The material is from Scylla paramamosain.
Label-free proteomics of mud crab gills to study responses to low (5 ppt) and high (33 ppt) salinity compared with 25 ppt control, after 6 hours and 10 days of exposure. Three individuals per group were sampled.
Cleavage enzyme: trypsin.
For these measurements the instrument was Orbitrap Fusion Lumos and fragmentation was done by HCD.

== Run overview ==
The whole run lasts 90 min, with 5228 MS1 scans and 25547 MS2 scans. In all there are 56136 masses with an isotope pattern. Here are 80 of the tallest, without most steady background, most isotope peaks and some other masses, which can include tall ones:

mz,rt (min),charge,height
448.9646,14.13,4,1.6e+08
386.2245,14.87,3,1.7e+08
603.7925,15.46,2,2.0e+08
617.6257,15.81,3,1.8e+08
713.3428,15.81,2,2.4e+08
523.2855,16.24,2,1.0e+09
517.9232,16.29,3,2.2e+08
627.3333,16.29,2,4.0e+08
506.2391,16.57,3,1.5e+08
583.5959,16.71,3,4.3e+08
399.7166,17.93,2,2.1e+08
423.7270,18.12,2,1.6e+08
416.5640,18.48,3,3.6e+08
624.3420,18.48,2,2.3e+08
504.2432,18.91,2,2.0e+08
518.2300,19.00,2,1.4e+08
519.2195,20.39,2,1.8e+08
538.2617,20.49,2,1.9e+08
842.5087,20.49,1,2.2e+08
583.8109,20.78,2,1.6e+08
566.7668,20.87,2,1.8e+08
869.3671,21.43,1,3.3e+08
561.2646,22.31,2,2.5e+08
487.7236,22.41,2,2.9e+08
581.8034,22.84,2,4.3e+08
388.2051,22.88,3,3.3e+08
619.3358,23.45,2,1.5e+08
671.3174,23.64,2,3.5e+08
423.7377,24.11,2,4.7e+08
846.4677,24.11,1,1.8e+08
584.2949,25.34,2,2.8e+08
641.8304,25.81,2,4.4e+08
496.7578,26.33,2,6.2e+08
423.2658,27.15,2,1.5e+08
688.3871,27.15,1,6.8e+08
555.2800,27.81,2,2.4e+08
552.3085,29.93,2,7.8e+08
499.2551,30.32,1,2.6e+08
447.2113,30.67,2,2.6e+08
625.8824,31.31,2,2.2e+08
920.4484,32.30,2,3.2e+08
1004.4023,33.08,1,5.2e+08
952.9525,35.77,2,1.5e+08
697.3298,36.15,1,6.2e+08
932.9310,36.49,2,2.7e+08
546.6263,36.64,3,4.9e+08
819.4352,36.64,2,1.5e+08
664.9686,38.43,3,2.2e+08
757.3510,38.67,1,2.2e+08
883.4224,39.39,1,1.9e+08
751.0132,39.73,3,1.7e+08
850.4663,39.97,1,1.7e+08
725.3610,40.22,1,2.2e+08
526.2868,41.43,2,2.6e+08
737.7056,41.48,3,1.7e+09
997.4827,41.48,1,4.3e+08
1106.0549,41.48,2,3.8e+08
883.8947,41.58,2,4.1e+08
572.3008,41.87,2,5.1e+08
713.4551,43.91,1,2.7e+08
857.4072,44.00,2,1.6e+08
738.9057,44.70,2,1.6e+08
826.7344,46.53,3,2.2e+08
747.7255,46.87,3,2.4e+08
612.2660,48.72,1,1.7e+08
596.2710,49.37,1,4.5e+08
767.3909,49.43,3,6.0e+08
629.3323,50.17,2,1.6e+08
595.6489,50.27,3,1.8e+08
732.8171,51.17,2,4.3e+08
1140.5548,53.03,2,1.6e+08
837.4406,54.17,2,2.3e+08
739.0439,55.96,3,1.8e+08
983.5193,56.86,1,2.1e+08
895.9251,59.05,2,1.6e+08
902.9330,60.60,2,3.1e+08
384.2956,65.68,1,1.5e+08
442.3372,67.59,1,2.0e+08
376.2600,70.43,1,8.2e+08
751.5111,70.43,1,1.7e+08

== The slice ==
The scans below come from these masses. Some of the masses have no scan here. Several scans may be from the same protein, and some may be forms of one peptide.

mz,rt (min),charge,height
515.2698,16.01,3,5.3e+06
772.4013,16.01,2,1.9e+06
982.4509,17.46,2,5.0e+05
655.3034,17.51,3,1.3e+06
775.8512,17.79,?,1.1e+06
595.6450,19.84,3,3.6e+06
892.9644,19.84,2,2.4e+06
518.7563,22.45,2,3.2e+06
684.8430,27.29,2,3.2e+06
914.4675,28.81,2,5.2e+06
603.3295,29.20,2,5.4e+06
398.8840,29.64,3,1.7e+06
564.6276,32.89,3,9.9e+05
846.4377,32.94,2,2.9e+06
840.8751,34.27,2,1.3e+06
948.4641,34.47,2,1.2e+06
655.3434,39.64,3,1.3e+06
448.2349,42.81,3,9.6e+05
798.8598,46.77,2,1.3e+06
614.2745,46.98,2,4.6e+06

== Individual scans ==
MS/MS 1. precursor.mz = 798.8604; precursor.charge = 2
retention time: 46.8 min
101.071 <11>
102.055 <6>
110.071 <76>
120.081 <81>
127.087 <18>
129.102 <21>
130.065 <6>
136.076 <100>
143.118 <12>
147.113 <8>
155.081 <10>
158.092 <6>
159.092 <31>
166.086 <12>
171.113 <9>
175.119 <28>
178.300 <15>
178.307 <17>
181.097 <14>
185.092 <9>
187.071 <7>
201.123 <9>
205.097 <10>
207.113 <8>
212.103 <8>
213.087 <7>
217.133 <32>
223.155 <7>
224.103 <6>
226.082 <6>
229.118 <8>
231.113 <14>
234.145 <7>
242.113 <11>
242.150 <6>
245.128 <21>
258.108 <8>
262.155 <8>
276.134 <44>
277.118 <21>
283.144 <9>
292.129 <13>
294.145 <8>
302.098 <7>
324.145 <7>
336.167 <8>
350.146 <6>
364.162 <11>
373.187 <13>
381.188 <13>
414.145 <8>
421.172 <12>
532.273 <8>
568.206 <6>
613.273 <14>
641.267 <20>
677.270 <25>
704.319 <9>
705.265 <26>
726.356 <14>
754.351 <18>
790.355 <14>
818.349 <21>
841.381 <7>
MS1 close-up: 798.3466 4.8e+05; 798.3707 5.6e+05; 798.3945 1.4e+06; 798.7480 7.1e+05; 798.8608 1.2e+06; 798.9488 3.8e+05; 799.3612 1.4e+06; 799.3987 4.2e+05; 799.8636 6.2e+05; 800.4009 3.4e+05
What it could be:
  YQEM(+15.99)HIPGSPFQF	very likely
Matched peaks:
  101.07 Q immonium
  102.06 E immonium
  110.07 H immonium
  120.08 F immonium
  136.08 Y immonium
  166.09 y1
  224.10 internal-PGS-H2O
  242.11 internal-PGS
  276.13 y2-H2O
  277.12 y2-NH3
  292.13 b2
  294.15 y2
  373.19 internal-PFQ
  414.15 internal-EM(+15.99)H
  421.17 b3
  568.21 b4
  641.27 b5-CH4SO
  677.27 a5
  705.27 b5
  754.35 b6-CH4SO
  790.36 parent-NH3 2+
  818.35 b6

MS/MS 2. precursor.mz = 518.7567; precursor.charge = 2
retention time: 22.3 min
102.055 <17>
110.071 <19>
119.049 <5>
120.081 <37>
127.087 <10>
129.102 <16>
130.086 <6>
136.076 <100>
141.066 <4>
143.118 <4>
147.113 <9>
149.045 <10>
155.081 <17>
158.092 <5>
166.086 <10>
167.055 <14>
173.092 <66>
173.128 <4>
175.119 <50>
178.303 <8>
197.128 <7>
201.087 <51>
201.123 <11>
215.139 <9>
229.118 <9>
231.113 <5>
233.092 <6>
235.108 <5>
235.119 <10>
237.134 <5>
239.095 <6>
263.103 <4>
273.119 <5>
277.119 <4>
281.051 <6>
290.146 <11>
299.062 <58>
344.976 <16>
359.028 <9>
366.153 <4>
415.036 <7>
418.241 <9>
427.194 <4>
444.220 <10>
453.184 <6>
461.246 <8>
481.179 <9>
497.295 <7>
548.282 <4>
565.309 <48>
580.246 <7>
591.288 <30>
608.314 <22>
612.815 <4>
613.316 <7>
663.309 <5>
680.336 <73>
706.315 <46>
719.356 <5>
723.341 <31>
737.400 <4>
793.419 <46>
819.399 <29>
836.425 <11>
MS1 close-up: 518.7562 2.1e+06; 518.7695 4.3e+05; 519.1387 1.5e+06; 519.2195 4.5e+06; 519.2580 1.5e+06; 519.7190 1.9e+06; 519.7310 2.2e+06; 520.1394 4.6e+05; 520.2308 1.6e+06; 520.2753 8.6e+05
What it could be:
  AEIDFK(+43.01)DR	very likely
Matched peaks:
  102.06 E immonium
  120.08 F immonium
  158.09 y1-NH3
  173.09 a2
  175.12 y1
  201.09 b2
  273.12 y2-NH3
  290.15 y2
  444.22 y3-NH3
  461.25 y3
  591.29 y4-NH3
  608.31 y4
  706.32 y5-NH3
  723.34 y5
  819.40 y6-NH3
  836.43 y6

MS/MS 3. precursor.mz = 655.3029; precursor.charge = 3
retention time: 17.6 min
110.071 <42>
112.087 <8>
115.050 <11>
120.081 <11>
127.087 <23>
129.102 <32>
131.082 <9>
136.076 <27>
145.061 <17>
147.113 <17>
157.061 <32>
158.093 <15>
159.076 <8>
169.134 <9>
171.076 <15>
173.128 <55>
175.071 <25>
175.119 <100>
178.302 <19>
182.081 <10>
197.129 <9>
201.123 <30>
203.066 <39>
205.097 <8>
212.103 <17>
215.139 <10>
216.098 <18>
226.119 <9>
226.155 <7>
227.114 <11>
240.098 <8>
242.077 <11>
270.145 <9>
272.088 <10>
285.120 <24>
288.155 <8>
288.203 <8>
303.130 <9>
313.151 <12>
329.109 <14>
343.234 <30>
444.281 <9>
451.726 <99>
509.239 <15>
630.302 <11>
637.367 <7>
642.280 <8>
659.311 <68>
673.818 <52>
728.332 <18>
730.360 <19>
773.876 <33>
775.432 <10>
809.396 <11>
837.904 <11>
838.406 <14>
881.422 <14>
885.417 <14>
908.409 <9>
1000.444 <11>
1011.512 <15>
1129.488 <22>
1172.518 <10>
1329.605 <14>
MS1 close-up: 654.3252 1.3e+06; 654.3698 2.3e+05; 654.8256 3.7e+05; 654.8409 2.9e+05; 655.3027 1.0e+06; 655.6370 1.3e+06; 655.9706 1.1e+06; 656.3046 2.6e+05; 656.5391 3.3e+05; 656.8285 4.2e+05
What it could be:
  SDSGASISIEDSRPGTNDR	near certain
Matched peaks:
  112.09 R-NH3 immonium
  131.08 internal-AS-CO
  145.06 internal-SG
  158.09 y1-NH3
  159.08 internal-AS
  173.13 internal-SI-CO
  175.07 a2
  175.12 y1
  201.12 internal-SI
  203.07 b2
  216.10 internal-TN
  270.15 internal-SIS-H2O
  272.09 b3-H2O
  288.16 internal-SIS
  303.13 internal-SGAS
  329.11 b4-H2O
  451.73 y8 2+
  509.24 y9 2+
  630.30 y11 2+
  642.28 y6-NH3
  659.31 y6
  673.82 y12 2+
  730.36 y13 2+
  773.88 y14 2+
  809.40 y15 2+
  837.90 y16 2+
  838.41 y16 2+ M+1
  881.42 y17 2+
  885.42 y8-NH3
  1000.44 y9-NH3
  1129.49 y10-NH3
  1329.61 y12-NH3

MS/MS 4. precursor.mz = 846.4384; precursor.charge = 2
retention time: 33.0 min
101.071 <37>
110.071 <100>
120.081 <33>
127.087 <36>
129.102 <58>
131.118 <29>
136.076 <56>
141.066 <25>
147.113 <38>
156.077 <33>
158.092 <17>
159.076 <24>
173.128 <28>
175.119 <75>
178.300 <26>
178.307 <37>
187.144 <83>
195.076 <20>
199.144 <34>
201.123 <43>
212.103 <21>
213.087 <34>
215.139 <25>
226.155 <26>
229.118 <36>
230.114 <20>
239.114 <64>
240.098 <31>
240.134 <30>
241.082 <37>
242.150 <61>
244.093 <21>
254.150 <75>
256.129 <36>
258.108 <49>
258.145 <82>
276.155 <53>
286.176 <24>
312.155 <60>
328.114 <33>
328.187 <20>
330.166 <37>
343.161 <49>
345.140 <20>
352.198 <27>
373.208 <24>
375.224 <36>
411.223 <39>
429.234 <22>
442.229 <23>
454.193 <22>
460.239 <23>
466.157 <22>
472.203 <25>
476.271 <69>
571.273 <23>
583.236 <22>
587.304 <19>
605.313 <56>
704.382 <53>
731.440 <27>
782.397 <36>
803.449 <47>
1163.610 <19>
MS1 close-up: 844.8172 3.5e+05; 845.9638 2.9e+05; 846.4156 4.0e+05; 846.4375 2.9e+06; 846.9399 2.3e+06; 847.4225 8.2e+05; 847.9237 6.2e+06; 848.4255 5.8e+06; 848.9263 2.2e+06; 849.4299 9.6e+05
What it could be:
  GTIQESSSVVVETVEK	near certain
Matched peaks:
  101.07 Q immonium
  129.10 y1-H2O
  141.07 b2-H2O
  147.11 y1
  159.08 b2
  254.15 b3-H2O
  258.15 y2-H2O
  276.16 y2
  286.18 internal-SVV
  312.16 internal-VET-H2O
  328.19 internal-VVE
  330.17 internal-VET
  345.14 internal-QES
  373.21 internal-SSVV
  375.22 y3
  429.23 internal-VVET
  476.27 y4
  587.30 y5-H2O
  605.31 y5
  704.38 y6
  803.45 y7
  1163.61 y11

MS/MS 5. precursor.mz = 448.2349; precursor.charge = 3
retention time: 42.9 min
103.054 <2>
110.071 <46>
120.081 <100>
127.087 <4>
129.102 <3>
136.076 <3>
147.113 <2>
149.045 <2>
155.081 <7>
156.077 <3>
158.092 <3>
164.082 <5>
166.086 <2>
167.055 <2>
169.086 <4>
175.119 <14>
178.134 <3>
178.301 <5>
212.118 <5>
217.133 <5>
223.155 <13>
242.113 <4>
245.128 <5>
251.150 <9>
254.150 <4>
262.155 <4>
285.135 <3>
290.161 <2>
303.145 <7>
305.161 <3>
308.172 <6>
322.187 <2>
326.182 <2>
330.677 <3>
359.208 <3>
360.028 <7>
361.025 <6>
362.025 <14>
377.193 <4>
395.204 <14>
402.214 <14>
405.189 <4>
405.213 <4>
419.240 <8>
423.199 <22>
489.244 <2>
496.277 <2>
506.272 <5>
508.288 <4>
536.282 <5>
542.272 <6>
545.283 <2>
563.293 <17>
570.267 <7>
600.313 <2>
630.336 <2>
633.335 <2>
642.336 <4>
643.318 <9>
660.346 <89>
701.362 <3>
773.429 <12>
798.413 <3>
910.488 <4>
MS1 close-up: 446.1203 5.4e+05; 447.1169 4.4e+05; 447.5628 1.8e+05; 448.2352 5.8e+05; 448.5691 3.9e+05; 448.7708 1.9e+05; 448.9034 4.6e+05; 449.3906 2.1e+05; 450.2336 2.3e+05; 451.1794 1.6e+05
What it could be:
  FN(+0.98)GIHIPGSPFR	very likely
Matched peaks:
  110.07 H immonium
  120.08 F immonium
  127.09 internal-PG-CO
  155.08 internal-PG
  158.09 y1-NH3
  175.12 y1
  223.16 internal-IH-CO
  242.11 internal-PGS
  245.13 y4-NH3 2+
  251.15 internal-IH
  305.16 y2-NH3
  308.17 internal-GIH
  322.19 y2
  330.68 y6 2+
  402.21 y3-NH3
  419.24 y3
  423.20 internal-N(+0.98)GIH
  489.24 y4-NH3
  506.27 y4
  542.27 a5
  545.28 y5-H2O
  563.29 y5
  570.27 b5
  642.34 y6-H2O
  643.32 y6-NH3
  660.35 y6
  773.43 y7
  910.49 y8

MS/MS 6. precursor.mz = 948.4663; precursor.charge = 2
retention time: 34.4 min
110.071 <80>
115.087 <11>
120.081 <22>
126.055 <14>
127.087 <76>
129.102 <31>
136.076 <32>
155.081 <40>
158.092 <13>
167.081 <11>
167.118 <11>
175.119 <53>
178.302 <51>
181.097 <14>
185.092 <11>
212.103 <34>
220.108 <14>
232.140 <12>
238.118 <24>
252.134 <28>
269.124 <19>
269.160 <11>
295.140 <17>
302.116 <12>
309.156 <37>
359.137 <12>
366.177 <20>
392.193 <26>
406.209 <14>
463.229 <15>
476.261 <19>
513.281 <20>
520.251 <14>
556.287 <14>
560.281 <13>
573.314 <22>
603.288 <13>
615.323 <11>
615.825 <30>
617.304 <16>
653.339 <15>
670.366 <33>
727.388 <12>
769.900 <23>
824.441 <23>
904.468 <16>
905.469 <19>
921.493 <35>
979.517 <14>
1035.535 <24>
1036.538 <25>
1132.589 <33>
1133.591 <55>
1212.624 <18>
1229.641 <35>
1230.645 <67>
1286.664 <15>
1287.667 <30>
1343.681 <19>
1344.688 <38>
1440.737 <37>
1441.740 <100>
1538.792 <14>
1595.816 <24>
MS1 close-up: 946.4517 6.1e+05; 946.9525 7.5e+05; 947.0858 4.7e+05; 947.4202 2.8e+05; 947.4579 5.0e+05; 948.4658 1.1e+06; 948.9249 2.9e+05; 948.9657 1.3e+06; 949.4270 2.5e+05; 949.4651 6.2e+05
What it could be:
  GPM(+15.99)GPPGGPPGGPPGPPPFGR	near certain
Matched peaks:
  120.08 F immonium
  127.09 a2
  155.08 b2
  158.09 y1-NH3
  175.12 y1
  212.10 internal-PGG
  232.14 y2
  238.12 b3-CH4SO
  252.13 internal-GPP
  295.14 b4-CH4SO
  302.12 b3
  309.16 internal-GPPG
  359.14 b4
  392.19 b5-CH4SO
  406.21 internal-PPGGP
  463.23 internal-PGGPPG
  476.26 y4
  556.29 y5-NH3
  573.31 y5
  603.29 b8-CH4SO
  615.32 y13 2+
  653.34 y6-NH3
  670.37 y6
  727.39 y7
  824.44 y8
  904.47 y9-NH3
  921.49 y9
  1035.54 y11
  1036.54 y11 M+1
  1132.59 y12
  1212.62 y13-NH3
  1229.64 y13
  1286.66 y14
  1343.68 y15
  1440.74 y16

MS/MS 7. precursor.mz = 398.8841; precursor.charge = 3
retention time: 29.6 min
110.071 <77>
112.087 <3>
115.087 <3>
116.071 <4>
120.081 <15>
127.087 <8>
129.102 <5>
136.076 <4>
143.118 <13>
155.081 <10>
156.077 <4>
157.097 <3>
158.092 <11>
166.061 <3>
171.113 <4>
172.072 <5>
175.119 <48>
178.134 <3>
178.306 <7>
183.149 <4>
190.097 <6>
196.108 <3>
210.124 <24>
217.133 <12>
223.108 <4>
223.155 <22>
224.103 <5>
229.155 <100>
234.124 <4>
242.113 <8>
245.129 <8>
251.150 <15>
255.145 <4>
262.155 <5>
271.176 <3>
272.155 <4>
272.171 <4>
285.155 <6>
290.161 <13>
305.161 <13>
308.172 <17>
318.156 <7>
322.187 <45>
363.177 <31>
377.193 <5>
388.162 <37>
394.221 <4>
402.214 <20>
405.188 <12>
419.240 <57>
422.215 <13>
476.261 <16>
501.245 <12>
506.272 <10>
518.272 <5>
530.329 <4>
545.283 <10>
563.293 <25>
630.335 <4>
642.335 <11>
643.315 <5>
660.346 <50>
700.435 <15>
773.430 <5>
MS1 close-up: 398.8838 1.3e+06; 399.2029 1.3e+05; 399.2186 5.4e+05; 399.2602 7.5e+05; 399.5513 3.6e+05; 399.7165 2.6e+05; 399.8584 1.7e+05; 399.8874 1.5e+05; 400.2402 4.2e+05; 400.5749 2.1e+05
Compared with scan 5, this peptide measures about 148.05 Da lighter. Recurring here: that scan's y1, y2, y3, y4, y5, y6 and y7. Moved by the same mass: that scan's b5 to 422.22 (b4 here).
What it could be:
  NGIHIPGSPFR	near certain
Matched peaks:
  110.07 H immonium
  112.09 R-NH3 immonium
  120.08 F immonium
  127.09 internal-PG-CO
  143.12 internal-GI-CO
  155.08 internal-PG
  158.09 y1-NH3
  171.11 internal-GI
  172.07 b2
  175.12 y1
  210.12 y3 2+
  223.16 internal-IH-CO
  224.10 internal-PGS-H2O
  242.11 internal-PGS
  245.13 y4-NH3 2+
  251.15 internal-IH
  285.16 b3
  305.16 y2-NH3
  308.17 internal-GIH
  322.19 y2
  394.22 a4
  402.21 y3-NH3
  405.19 b4-NH3
  419.24 y3
  422.22 b4
  506.27 y4
  518.27 b5-NH3
  545.28 y5-H2O
  563.29 y5
  642.34 y6-H2O
  643.32 y6-NH3
  660.35 y6
  773.43 y7

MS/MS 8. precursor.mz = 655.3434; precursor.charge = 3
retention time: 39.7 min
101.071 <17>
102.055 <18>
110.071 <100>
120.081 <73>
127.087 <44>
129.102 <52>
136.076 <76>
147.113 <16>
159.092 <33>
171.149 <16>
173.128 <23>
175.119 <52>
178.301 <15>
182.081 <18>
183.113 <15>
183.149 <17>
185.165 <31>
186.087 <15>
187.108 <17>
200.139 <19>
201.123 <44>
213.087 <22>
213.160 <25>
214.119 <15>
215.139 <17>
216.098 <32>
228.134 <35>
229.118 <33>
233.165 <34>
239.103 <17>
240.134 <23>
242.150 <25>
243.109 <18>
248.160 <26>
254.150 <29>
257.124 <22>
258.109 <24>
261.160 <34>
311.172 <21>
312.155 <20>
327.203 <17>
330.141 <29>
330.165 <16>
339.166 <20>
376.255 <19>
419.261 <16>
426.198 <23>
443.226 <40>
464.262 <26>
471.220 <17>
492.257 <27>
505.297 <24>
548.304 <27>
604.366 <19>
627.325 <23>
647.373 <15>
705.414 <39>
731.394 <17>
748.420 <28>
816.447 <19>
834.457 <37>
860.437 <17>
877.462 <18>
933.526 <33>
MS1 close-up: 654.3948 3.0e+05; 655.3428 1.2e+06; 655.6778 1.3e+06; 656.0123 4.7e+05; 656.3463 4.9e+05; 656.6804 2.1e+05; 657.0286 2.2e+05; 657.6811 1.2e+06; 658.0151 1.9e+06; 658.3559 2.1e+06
What it could be: no confident match

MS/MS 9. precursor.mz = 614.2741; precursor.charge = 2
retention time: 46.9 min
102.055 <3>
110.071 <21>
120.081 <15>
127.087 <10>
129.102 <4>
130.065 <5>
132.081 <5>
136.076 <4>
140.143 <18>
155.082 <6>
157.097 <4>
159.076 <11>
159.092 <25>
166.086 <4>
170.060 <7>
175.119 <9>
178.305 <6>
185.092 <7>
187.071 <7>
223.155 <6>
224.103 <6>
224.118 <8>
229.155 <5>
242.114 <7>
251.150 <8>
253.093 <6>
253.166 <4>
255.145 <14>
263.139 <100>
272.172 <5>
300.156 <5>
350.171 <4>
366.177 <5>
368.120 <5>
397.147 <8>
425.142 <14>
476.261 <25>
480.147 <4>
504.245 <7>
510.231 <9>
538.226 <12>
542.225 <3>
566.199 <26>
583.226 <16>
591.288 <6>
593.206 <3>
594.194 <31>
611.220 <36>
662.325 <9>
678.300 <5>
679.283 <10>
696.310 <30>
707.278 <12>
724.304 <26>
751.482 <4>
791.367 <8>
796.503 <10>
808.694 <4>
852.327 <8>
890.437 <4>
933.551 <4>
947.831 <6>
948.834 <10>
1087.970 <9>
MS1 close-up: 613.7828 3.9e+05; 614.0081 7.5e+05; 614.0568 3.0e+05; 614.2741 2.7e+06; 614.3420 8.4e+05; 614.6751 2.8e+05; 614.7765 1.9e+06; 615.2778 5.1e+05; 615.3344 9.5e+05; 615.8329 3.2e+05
What it could be:
  WGDDHIPGSPF	near certain
Matched peaks:
  110.07 H immonium
  120.08 F immonium
  159.09 W immonium
  166.09 y1
  224.10 internal-PGS-H2O
  242.11 internal-PGS
  263.14 y2
  350.17 y3
  366.18 internal-DHI
  368.12 internal-DDH
  425.14 internal-GDDH
  504.25 y5
  583.23 a5
  593.21 b5-H2O
  611.22 b5
  696.31 a6
  724.30 b6

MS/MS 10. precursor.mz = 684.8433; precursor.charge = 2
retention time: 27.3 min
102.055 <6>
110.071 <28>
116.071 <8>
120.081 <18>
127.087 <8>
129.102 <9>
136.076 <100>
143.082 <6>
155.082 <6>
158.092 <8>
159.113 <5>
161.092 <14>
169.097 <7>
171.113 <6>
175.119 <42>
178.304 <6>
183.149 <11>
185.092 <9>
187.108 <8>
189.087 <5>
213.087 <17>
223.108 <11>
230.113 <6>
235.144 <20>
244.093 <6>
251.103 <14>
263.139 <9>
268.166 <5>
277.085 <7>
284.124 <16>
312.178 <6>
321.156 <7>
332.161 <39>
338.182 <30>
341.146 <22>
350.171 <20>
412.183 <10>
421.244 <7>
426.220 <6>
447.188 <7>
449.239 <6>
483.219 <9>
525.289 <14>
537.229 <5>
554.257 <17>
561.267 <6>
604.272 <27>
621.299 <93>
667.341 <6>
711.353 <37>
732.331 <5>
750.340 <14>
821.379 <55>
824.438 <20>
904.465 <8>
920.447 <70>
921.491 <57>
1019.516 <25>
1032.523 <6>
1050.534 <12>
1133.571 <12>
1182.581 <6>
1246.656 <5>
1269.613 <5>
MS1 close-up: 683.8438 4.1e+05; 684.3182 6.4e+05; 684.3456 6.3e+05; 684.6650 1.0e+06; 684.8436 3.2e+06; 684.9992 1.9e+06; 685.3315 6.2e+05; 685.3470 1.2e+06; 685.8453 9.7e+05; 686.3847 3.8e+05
What it could be:
  VSYVVAEPGEYR	near certain
Matched peaks:
  102.06 E immonium
  127.09 internal-PG-CO
  136.08 Y immonium
  155.08 internal-PG
  158.09 y1-NH3
  159.11 a2
  169.10 b2-H2O
  171.11 internal-VA
  175.12 y1
  187.11 b2
  223.11 internal-SY-CO
  235.14 internal-YV-CO
  251.10 internal-SY
  263.14 internal-YV
  284.12 internal-EPG
  321.16 y2-NH3
  332.16 b3-H2O
  338.18 y2
  350.17 b3
  421.24 a4
  447.19 internal-PGEY
  449.24 b4
  604.27 y5-NH3
  621.30 y5
  732.33 y6-H2O
  750.34 y6
  821.38 y7
  920.45 y8
  1019.52 y9
  1182.58 y10
  1269.61 y11

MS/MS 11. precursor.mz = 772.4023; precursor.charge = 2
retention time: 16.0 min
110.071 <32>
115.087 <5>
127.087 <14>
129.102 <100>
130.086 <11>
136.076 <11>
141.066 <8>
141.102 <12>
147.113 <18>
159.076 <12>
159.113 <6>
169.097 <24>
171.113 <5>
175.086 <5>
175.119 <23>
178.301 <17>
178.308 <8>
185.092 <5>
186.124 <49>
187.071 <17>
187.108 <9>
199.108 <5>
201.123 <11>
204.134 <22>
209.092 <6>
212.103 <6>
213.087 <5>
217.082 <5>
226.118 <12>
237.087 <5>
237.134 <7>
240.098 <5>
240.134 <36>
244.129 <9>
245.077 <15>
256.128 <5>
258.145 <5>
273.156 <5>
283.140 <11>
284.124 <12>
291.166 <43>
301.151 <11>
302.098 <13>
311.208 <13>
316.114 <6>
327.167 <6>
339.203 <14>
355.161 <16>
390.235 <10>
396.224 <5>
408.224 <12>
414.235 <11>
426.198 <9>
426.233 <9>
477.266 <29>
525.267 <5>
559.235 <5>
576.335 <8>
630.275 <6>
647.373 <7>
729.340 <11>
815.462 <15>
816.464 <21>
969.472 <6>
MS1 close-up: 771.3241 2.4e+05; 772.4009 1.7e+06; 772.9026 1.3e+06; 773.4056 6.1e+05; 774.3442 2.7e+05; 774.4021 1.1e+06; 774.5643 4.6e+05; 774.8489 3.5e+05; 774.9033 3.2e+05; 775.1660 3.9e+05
What it could be:
  IGKDEADPAAVSVSGK	near certain
Matched peaks:
  129.10 y1-H2O
  130.09 y1-NH3
  147.11 y1
  171.11 b2
  186.12 y2-H2O
  187.11 y2-NH3
  204.13 y2
  226.12 internal-VSG-H2O
  240.13 internal-PAA
  244.13 internal-VSG
  258.15 internal-AVS
  273.16 y3-H2O
  284.12 internal-ADP
  291.17 y3
  301.15 internal-GKD
  316.11 internal-DEA
  339.20 internal-PAAV
  355.16 internal-ADPA
  390.24 y4
  396.22 b4-H2O
  414.24 b4
  426.23 internal-PAAVS
  477.27 y5
  525.27 b5-H2O
  576.34 y6
  647.37 y7
  729.34 b7
  815.46 y9

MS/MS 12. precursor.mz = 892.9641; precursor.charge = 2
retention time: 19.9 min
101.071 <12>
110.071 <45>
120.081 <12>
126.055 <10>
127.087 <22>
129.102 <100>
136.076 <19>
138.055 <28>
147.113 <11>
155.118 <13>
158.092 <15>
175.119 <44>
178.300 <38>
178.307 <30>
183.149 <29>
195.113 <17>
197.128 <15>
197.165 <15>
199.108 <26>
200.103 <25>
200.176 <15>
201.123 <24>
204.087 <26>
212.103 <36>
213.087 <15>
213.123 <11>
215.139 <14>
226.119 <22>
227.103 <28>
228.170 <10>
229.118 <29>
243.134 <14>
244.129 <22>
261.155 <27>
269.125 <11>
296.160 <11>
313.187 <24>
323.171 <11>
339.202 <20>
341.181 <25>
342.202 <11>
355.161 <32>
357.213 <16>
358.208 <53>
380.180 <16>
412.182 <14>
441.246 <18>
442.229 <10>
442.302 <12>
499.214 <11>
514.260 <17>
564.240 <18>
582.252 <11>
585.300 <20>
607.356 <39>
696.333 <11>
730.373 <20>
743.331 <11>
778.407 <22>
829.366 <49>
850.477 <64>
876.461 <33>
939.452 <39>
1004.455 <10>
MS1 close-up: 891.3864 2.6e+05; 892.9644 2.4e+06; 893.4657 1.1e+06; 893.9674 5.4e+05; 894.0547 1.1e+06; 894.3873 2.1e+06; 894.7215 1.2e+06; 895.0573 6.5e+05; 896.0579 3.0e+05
What it could be:
  KVELAQLPEQGSM(+15.99)PNK	very likely
Matched peaks:
  101.07 Q immonium
  129.10 y1-H2O
  147.11 y1
  200.18 a2
  228.17 b2
  244.13 y2-NH3
  261.16 y2
  339.20 b3-H2O
  341.18 y3-NH3
  357.21 b3
  358.21 y3
  441.25 y4-CH4SO
  585.30 y6-CH4SO
  939.45 y9-CH4SO

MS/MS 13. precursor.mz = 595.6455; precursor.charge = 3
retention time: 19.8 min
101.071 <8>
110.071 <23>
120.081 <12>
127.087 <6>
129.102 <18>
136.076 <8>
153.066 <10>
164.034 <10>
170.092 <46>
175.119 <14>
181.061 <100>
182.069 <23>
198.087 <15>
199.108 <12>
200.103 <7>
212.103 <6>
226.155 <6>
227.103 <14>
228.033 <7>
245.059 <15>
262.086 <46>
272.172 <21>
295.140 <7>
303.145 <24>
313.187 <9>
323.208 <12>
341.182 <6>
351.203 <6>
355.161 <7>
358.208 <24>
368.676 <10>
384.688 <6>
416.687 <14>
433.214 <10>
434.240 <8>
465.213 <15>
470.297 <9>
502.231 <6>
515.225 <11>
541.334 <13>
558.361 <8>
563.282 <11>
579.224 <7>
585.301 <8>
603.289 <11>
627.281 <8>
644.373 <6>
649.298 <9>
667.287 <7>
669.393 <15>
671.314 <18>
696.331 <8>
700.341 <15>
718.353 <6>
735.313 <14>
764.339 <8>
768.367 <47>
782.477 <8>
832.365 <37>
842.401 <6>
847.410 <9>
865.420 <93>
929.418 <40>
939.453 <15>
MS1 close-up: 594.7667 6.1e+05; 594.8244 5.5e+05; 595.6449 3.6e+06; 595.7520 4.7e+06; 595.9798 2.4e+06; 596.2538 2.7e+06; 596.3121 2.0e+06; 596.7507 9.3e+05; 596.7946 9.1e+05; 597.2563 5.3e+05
What it could be:
  KVELAQLPEQGSM(+15.99)PNK	very likely
Matched peaks:
  101.07 Q immonium
  129.10 y1-H2O
  341.18 y3-NH3
  358.21 y3
  470.30 b4
  502.23 y9 2+
  541.33 b5
  585.30 y6-CH4SO
  649.30 y6
  669.39 b6
  782.48 b7
  842.40 y8-CH4SO
  939.45 y9-CH4SO

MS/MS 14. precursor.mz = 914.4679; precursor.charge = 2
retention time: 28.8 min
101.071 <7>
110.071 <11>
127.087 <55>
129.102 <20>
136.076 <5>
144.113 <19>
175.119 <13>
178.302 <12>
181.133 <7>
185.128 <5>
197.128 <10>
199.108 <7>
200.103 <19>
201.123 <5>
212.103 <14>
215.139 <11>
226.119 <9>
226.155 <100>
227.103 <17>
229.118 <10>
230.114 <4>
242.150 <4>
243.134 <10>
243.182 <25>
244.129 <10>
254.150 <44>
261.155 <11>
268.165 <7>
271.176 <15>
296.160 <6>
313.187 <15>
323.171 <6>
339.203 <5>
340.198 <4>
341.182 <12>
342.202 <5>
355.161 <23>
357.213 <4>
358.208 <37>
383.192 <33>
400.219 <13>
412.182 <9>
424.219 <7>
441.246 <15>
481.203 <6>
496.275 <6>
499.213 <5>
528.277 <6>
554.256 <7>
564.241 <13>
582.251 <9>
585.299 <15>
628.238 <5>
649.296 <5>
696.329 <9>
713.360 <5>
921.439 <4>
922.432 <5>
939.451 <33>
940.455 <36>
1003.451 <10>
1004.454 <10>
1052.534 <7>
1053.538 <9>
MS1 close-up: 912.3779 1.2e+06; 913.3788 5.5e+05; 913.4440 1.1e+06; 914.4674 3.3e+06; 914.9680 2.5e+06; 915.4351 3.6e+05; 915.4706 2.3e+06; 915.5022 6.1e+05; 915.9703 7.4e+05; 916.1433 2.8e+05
What it could be:
  K(+43.01)VELAQLPEQGSM(+15.99)PNK	toss-up
Matched peaks:
  101.07 Q immonium
  129.10 y1-H2O
  144.11 a1
  243.18 a2
  244.13 y2-NH3
  254.15 b2-NH3
  261.16 y2
  271.18 b2
  313.19 internal-LAQ
  339.20 internal-QLP
  340.20 y3-H2O
  341.18 y3-NH3
  342.20 internal-VEL
  355.16 internal-PEQ
  358.21 y3
  383.19 b3-NH3
  400.22 b3
  412.18 internal-PEQG
  441.25 y4-CH4SO
  496.28 b4-NH3
  499.21 internal-PEQGS
  528.28 y5-CH4SO
  585.30 y6-CH4SO
  649.30 y6
  713.36 y7-CH4SO
  939.45 y9-CH4SO
  940.46 y9-CH4SO M+1
  1003.45 y9
  1004.45 y9 M+1
  1052.53 y10-CH4SO
  1053.54 y10-CH4SO M+1

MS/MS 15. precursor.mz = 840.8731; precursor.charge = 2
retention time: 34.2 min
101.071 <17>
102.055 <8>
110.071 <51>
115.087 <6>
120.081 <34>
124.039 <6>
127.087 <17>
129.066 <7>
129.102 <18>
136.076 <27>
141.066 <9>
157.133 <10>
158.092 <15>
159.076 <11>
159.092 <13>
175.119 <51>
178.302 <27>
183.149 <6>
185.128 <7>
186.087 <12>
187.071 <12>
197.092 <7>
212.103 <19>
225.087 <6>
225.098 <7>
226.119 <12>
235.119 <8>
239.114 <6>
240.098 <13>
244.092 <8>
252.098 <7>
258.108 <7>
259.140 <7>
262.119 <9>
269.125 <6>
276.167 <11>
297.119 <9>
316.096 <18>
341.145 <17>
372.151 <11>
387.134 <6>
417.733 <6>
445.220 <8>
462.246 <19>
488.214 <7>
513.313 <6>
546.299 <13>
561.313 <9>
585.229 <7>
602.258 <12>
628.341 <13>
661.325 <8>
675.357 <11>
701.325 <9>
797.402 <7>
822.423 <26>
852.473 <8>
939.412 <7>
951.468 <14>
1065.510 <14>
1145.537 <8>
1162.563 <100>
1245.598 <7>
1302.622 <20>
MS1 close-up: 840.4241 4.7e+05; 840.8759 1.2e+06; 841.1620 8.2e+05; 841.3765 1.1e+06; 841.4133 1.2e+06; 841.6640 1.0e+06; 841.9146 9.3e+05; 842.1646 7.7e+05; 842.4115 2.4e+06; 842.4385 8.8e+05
What it could be:
  GEQGM(+15.99)PNEFNVWTR	near certain
Matched peaks:
  101.07 Q immonium
  102.06 E immonium
  120.08 F immonium
  158.09 y1-NH3
  159.08 a2
  159.09 W immonium
  175.12 y1
  186.09 internal-QG
  187.07 b2
  212.10 internal-PN
  240.10 internal-EQ-H2O
  244.09 internal-NE
  258.11 internal-EQ
  259.14 y2-NH3
  262.12 internal-FN
  276.17 y2
  297.12 b3-H2O
  341.15 internal-PNE
  372.15 b4
  445.22 y3-NH3
  462.25 y3
  488.21 internal-PNEF
  561.31 y4
  602.26 internal-PNEFN
  675.36 y5
  701.33 internal-PNEFNV
  822.42 y6
  951.47 y7
  1065.51 y8
  1145.54 y9-NH3
  1162.56 y9
  1245.60 y10-CH4SO
  1302.62 y11-CH4SO

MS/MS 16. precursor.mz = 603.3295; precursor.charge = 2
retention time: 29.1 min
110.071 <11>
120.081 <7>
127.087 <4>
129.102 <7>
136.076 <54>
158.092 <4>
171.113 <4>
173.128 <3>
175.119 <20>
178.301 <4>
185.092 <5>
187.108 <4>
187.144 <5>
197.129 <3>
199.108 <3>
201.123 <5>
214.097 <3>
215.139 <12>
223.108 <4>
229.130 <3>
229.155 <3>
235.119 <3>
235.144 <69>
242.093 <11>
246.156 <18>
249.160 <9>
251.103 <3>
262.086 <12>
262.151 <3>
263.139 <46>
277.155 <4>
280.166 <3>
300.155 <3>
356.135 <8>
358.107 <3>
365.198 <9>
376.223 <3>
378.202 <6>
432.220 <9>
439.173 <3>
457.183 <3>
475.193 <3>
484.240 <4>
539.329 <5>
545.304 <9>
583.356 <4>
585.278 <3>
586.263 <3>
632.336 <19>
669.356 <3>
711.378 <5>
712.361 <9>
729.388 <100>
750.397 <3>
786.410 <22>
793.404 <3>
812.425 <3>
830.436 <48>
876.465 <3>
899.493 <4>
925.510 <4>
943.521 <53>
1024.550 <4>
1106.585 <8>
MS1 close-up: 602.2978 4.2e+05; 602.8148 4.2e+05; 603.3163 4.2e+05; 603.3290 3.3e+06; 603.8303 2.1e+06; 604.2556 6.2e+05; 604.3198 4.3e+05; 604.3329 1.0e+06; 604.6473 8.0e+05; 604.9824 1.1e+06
What it could be:
  VYITPSLGEAR	near certain
Matched peaks:
  136.08 Y immonium
  158.09 y1-NH3
  171.11 internal-LG
  173.13 internal-SL-CO
  175.12 y1
  185.09 internal-PS
  187.14 internal-IT-CO
  197.13 internal-IT-H2O
  199.11 internal-TP
  201.12 internal-SL
  215.14 internal-IT
  229.13 y2-NH3
  235.14 a2
  246.16 y2
  249.16 internal-YI-CO
  263.14 b2
  277.16 internal-YI
  300.16 internal-LGE
  365.20 y7 2+
  376.22 b3
  378.20 internal-YIT
  432.22 y4
  484.24 internal-PSLGE
  545.30 y5
  632.34 y6
  711.38 y7-H2O
  712.36 y7-NH3
  729.39 y7
  812.43 y8-H2O
  830.44 y8
  925.51 y9-H2O
  943.52 y9
  1106.59 y10

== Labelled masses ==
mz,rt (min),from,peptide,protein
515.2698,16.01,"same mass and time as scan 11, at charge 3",IGKDEADPAAVSVSGK,Filamin-A (A0AAW0TTV3)
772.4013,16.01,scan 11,IGKDEADPAAVSVSGK,Filamin-A (A0AAW0TTV3)
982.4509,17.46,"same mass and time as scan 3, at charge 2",SDSGASISIEDSRPGTNDR,K Homology domain-containing protein (A0AAW0USV5)
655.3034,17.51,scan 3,SDSGASISIEDSRPGTNDR,K Homology domain-containing protein (A0AAW0USV5)
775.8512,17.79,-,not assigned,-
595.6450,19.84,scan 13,KVELAQLPEQGSM(+15.99)PNK,Filamin-A (A0AAW0TTV3)
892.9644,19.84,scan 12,KVELAQLPEQGSM(+15.99)PNK,Filamin-A (A0AAW0TTV3)
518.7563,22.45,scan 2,AEIDFK(+43.01)DR,Filamin-A (A0AAW0TTV3)
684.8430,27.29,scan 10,VSYVVAEPGEYR,Filamin-A (A0AAW0TTV3)
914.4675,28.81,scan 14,K(+43.01)VELAQLPEQGSM(+15.99)PNK (only a guess),"Filamin-A (A0AAW0TTV3), if the peptide is right"
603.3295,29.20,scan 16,VYITPSLGEAR,Filamin-A (A0AAW0TTV3)
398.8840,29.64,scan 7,NGIHIPGSPFR,Filamin-A (A0AAW0TTV3)
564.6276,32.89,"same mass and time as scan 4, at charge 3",GTIQESSSVVVETVEK,Filamin-A (A0AAW0TTV3)
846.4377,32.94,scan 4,GTIQESSSVVVETVEK,Filamin-A (A0AAW0TTV3)
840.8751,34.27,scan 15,GEQGM(+15.99)PNEFNVWTR,Filamin-A (A0AAW0TTV3)
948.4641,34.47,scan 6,GPM(+15.99)GPPGGPPGGPPGPPPFGR,K Homology domain-containing protein (A0AAW0USV5)
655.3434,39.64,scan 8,not assigned,-
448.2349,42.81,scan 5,FN(+0.98)GIHIPGSPFR,Filamin-A (A0AAW0TTV3)
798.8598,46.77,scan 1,YQEM(+15.99)HIPGSPFQF,Filamin-A (A0AAW0TTV3)
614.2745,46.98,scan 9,WGDDHIPGSPF,Filamin-A (A0AAW0TTV3)

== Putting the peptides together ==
- Scans 1, 2, 4, 5, 7, 9, 10, 11, 12, 13, 15 and 16: 11 peptides of Filamin-A (O3P69_013002, A0AAW0TTV3). These scans cover residues 835-847, 870-883, 900-907, 914-925, 942-968, 1025-1036, 1039-1054, 1141-1156 and 1251-1261 of its 1265 residues. Scan 14 may belong here too.
- Scans 3 and 6: 2 peptides of K Homology domain-containing protein (O3P69_000848, A0AAW0USV5). These scans cover residues 465-485 and 558-576 of its 616 residues.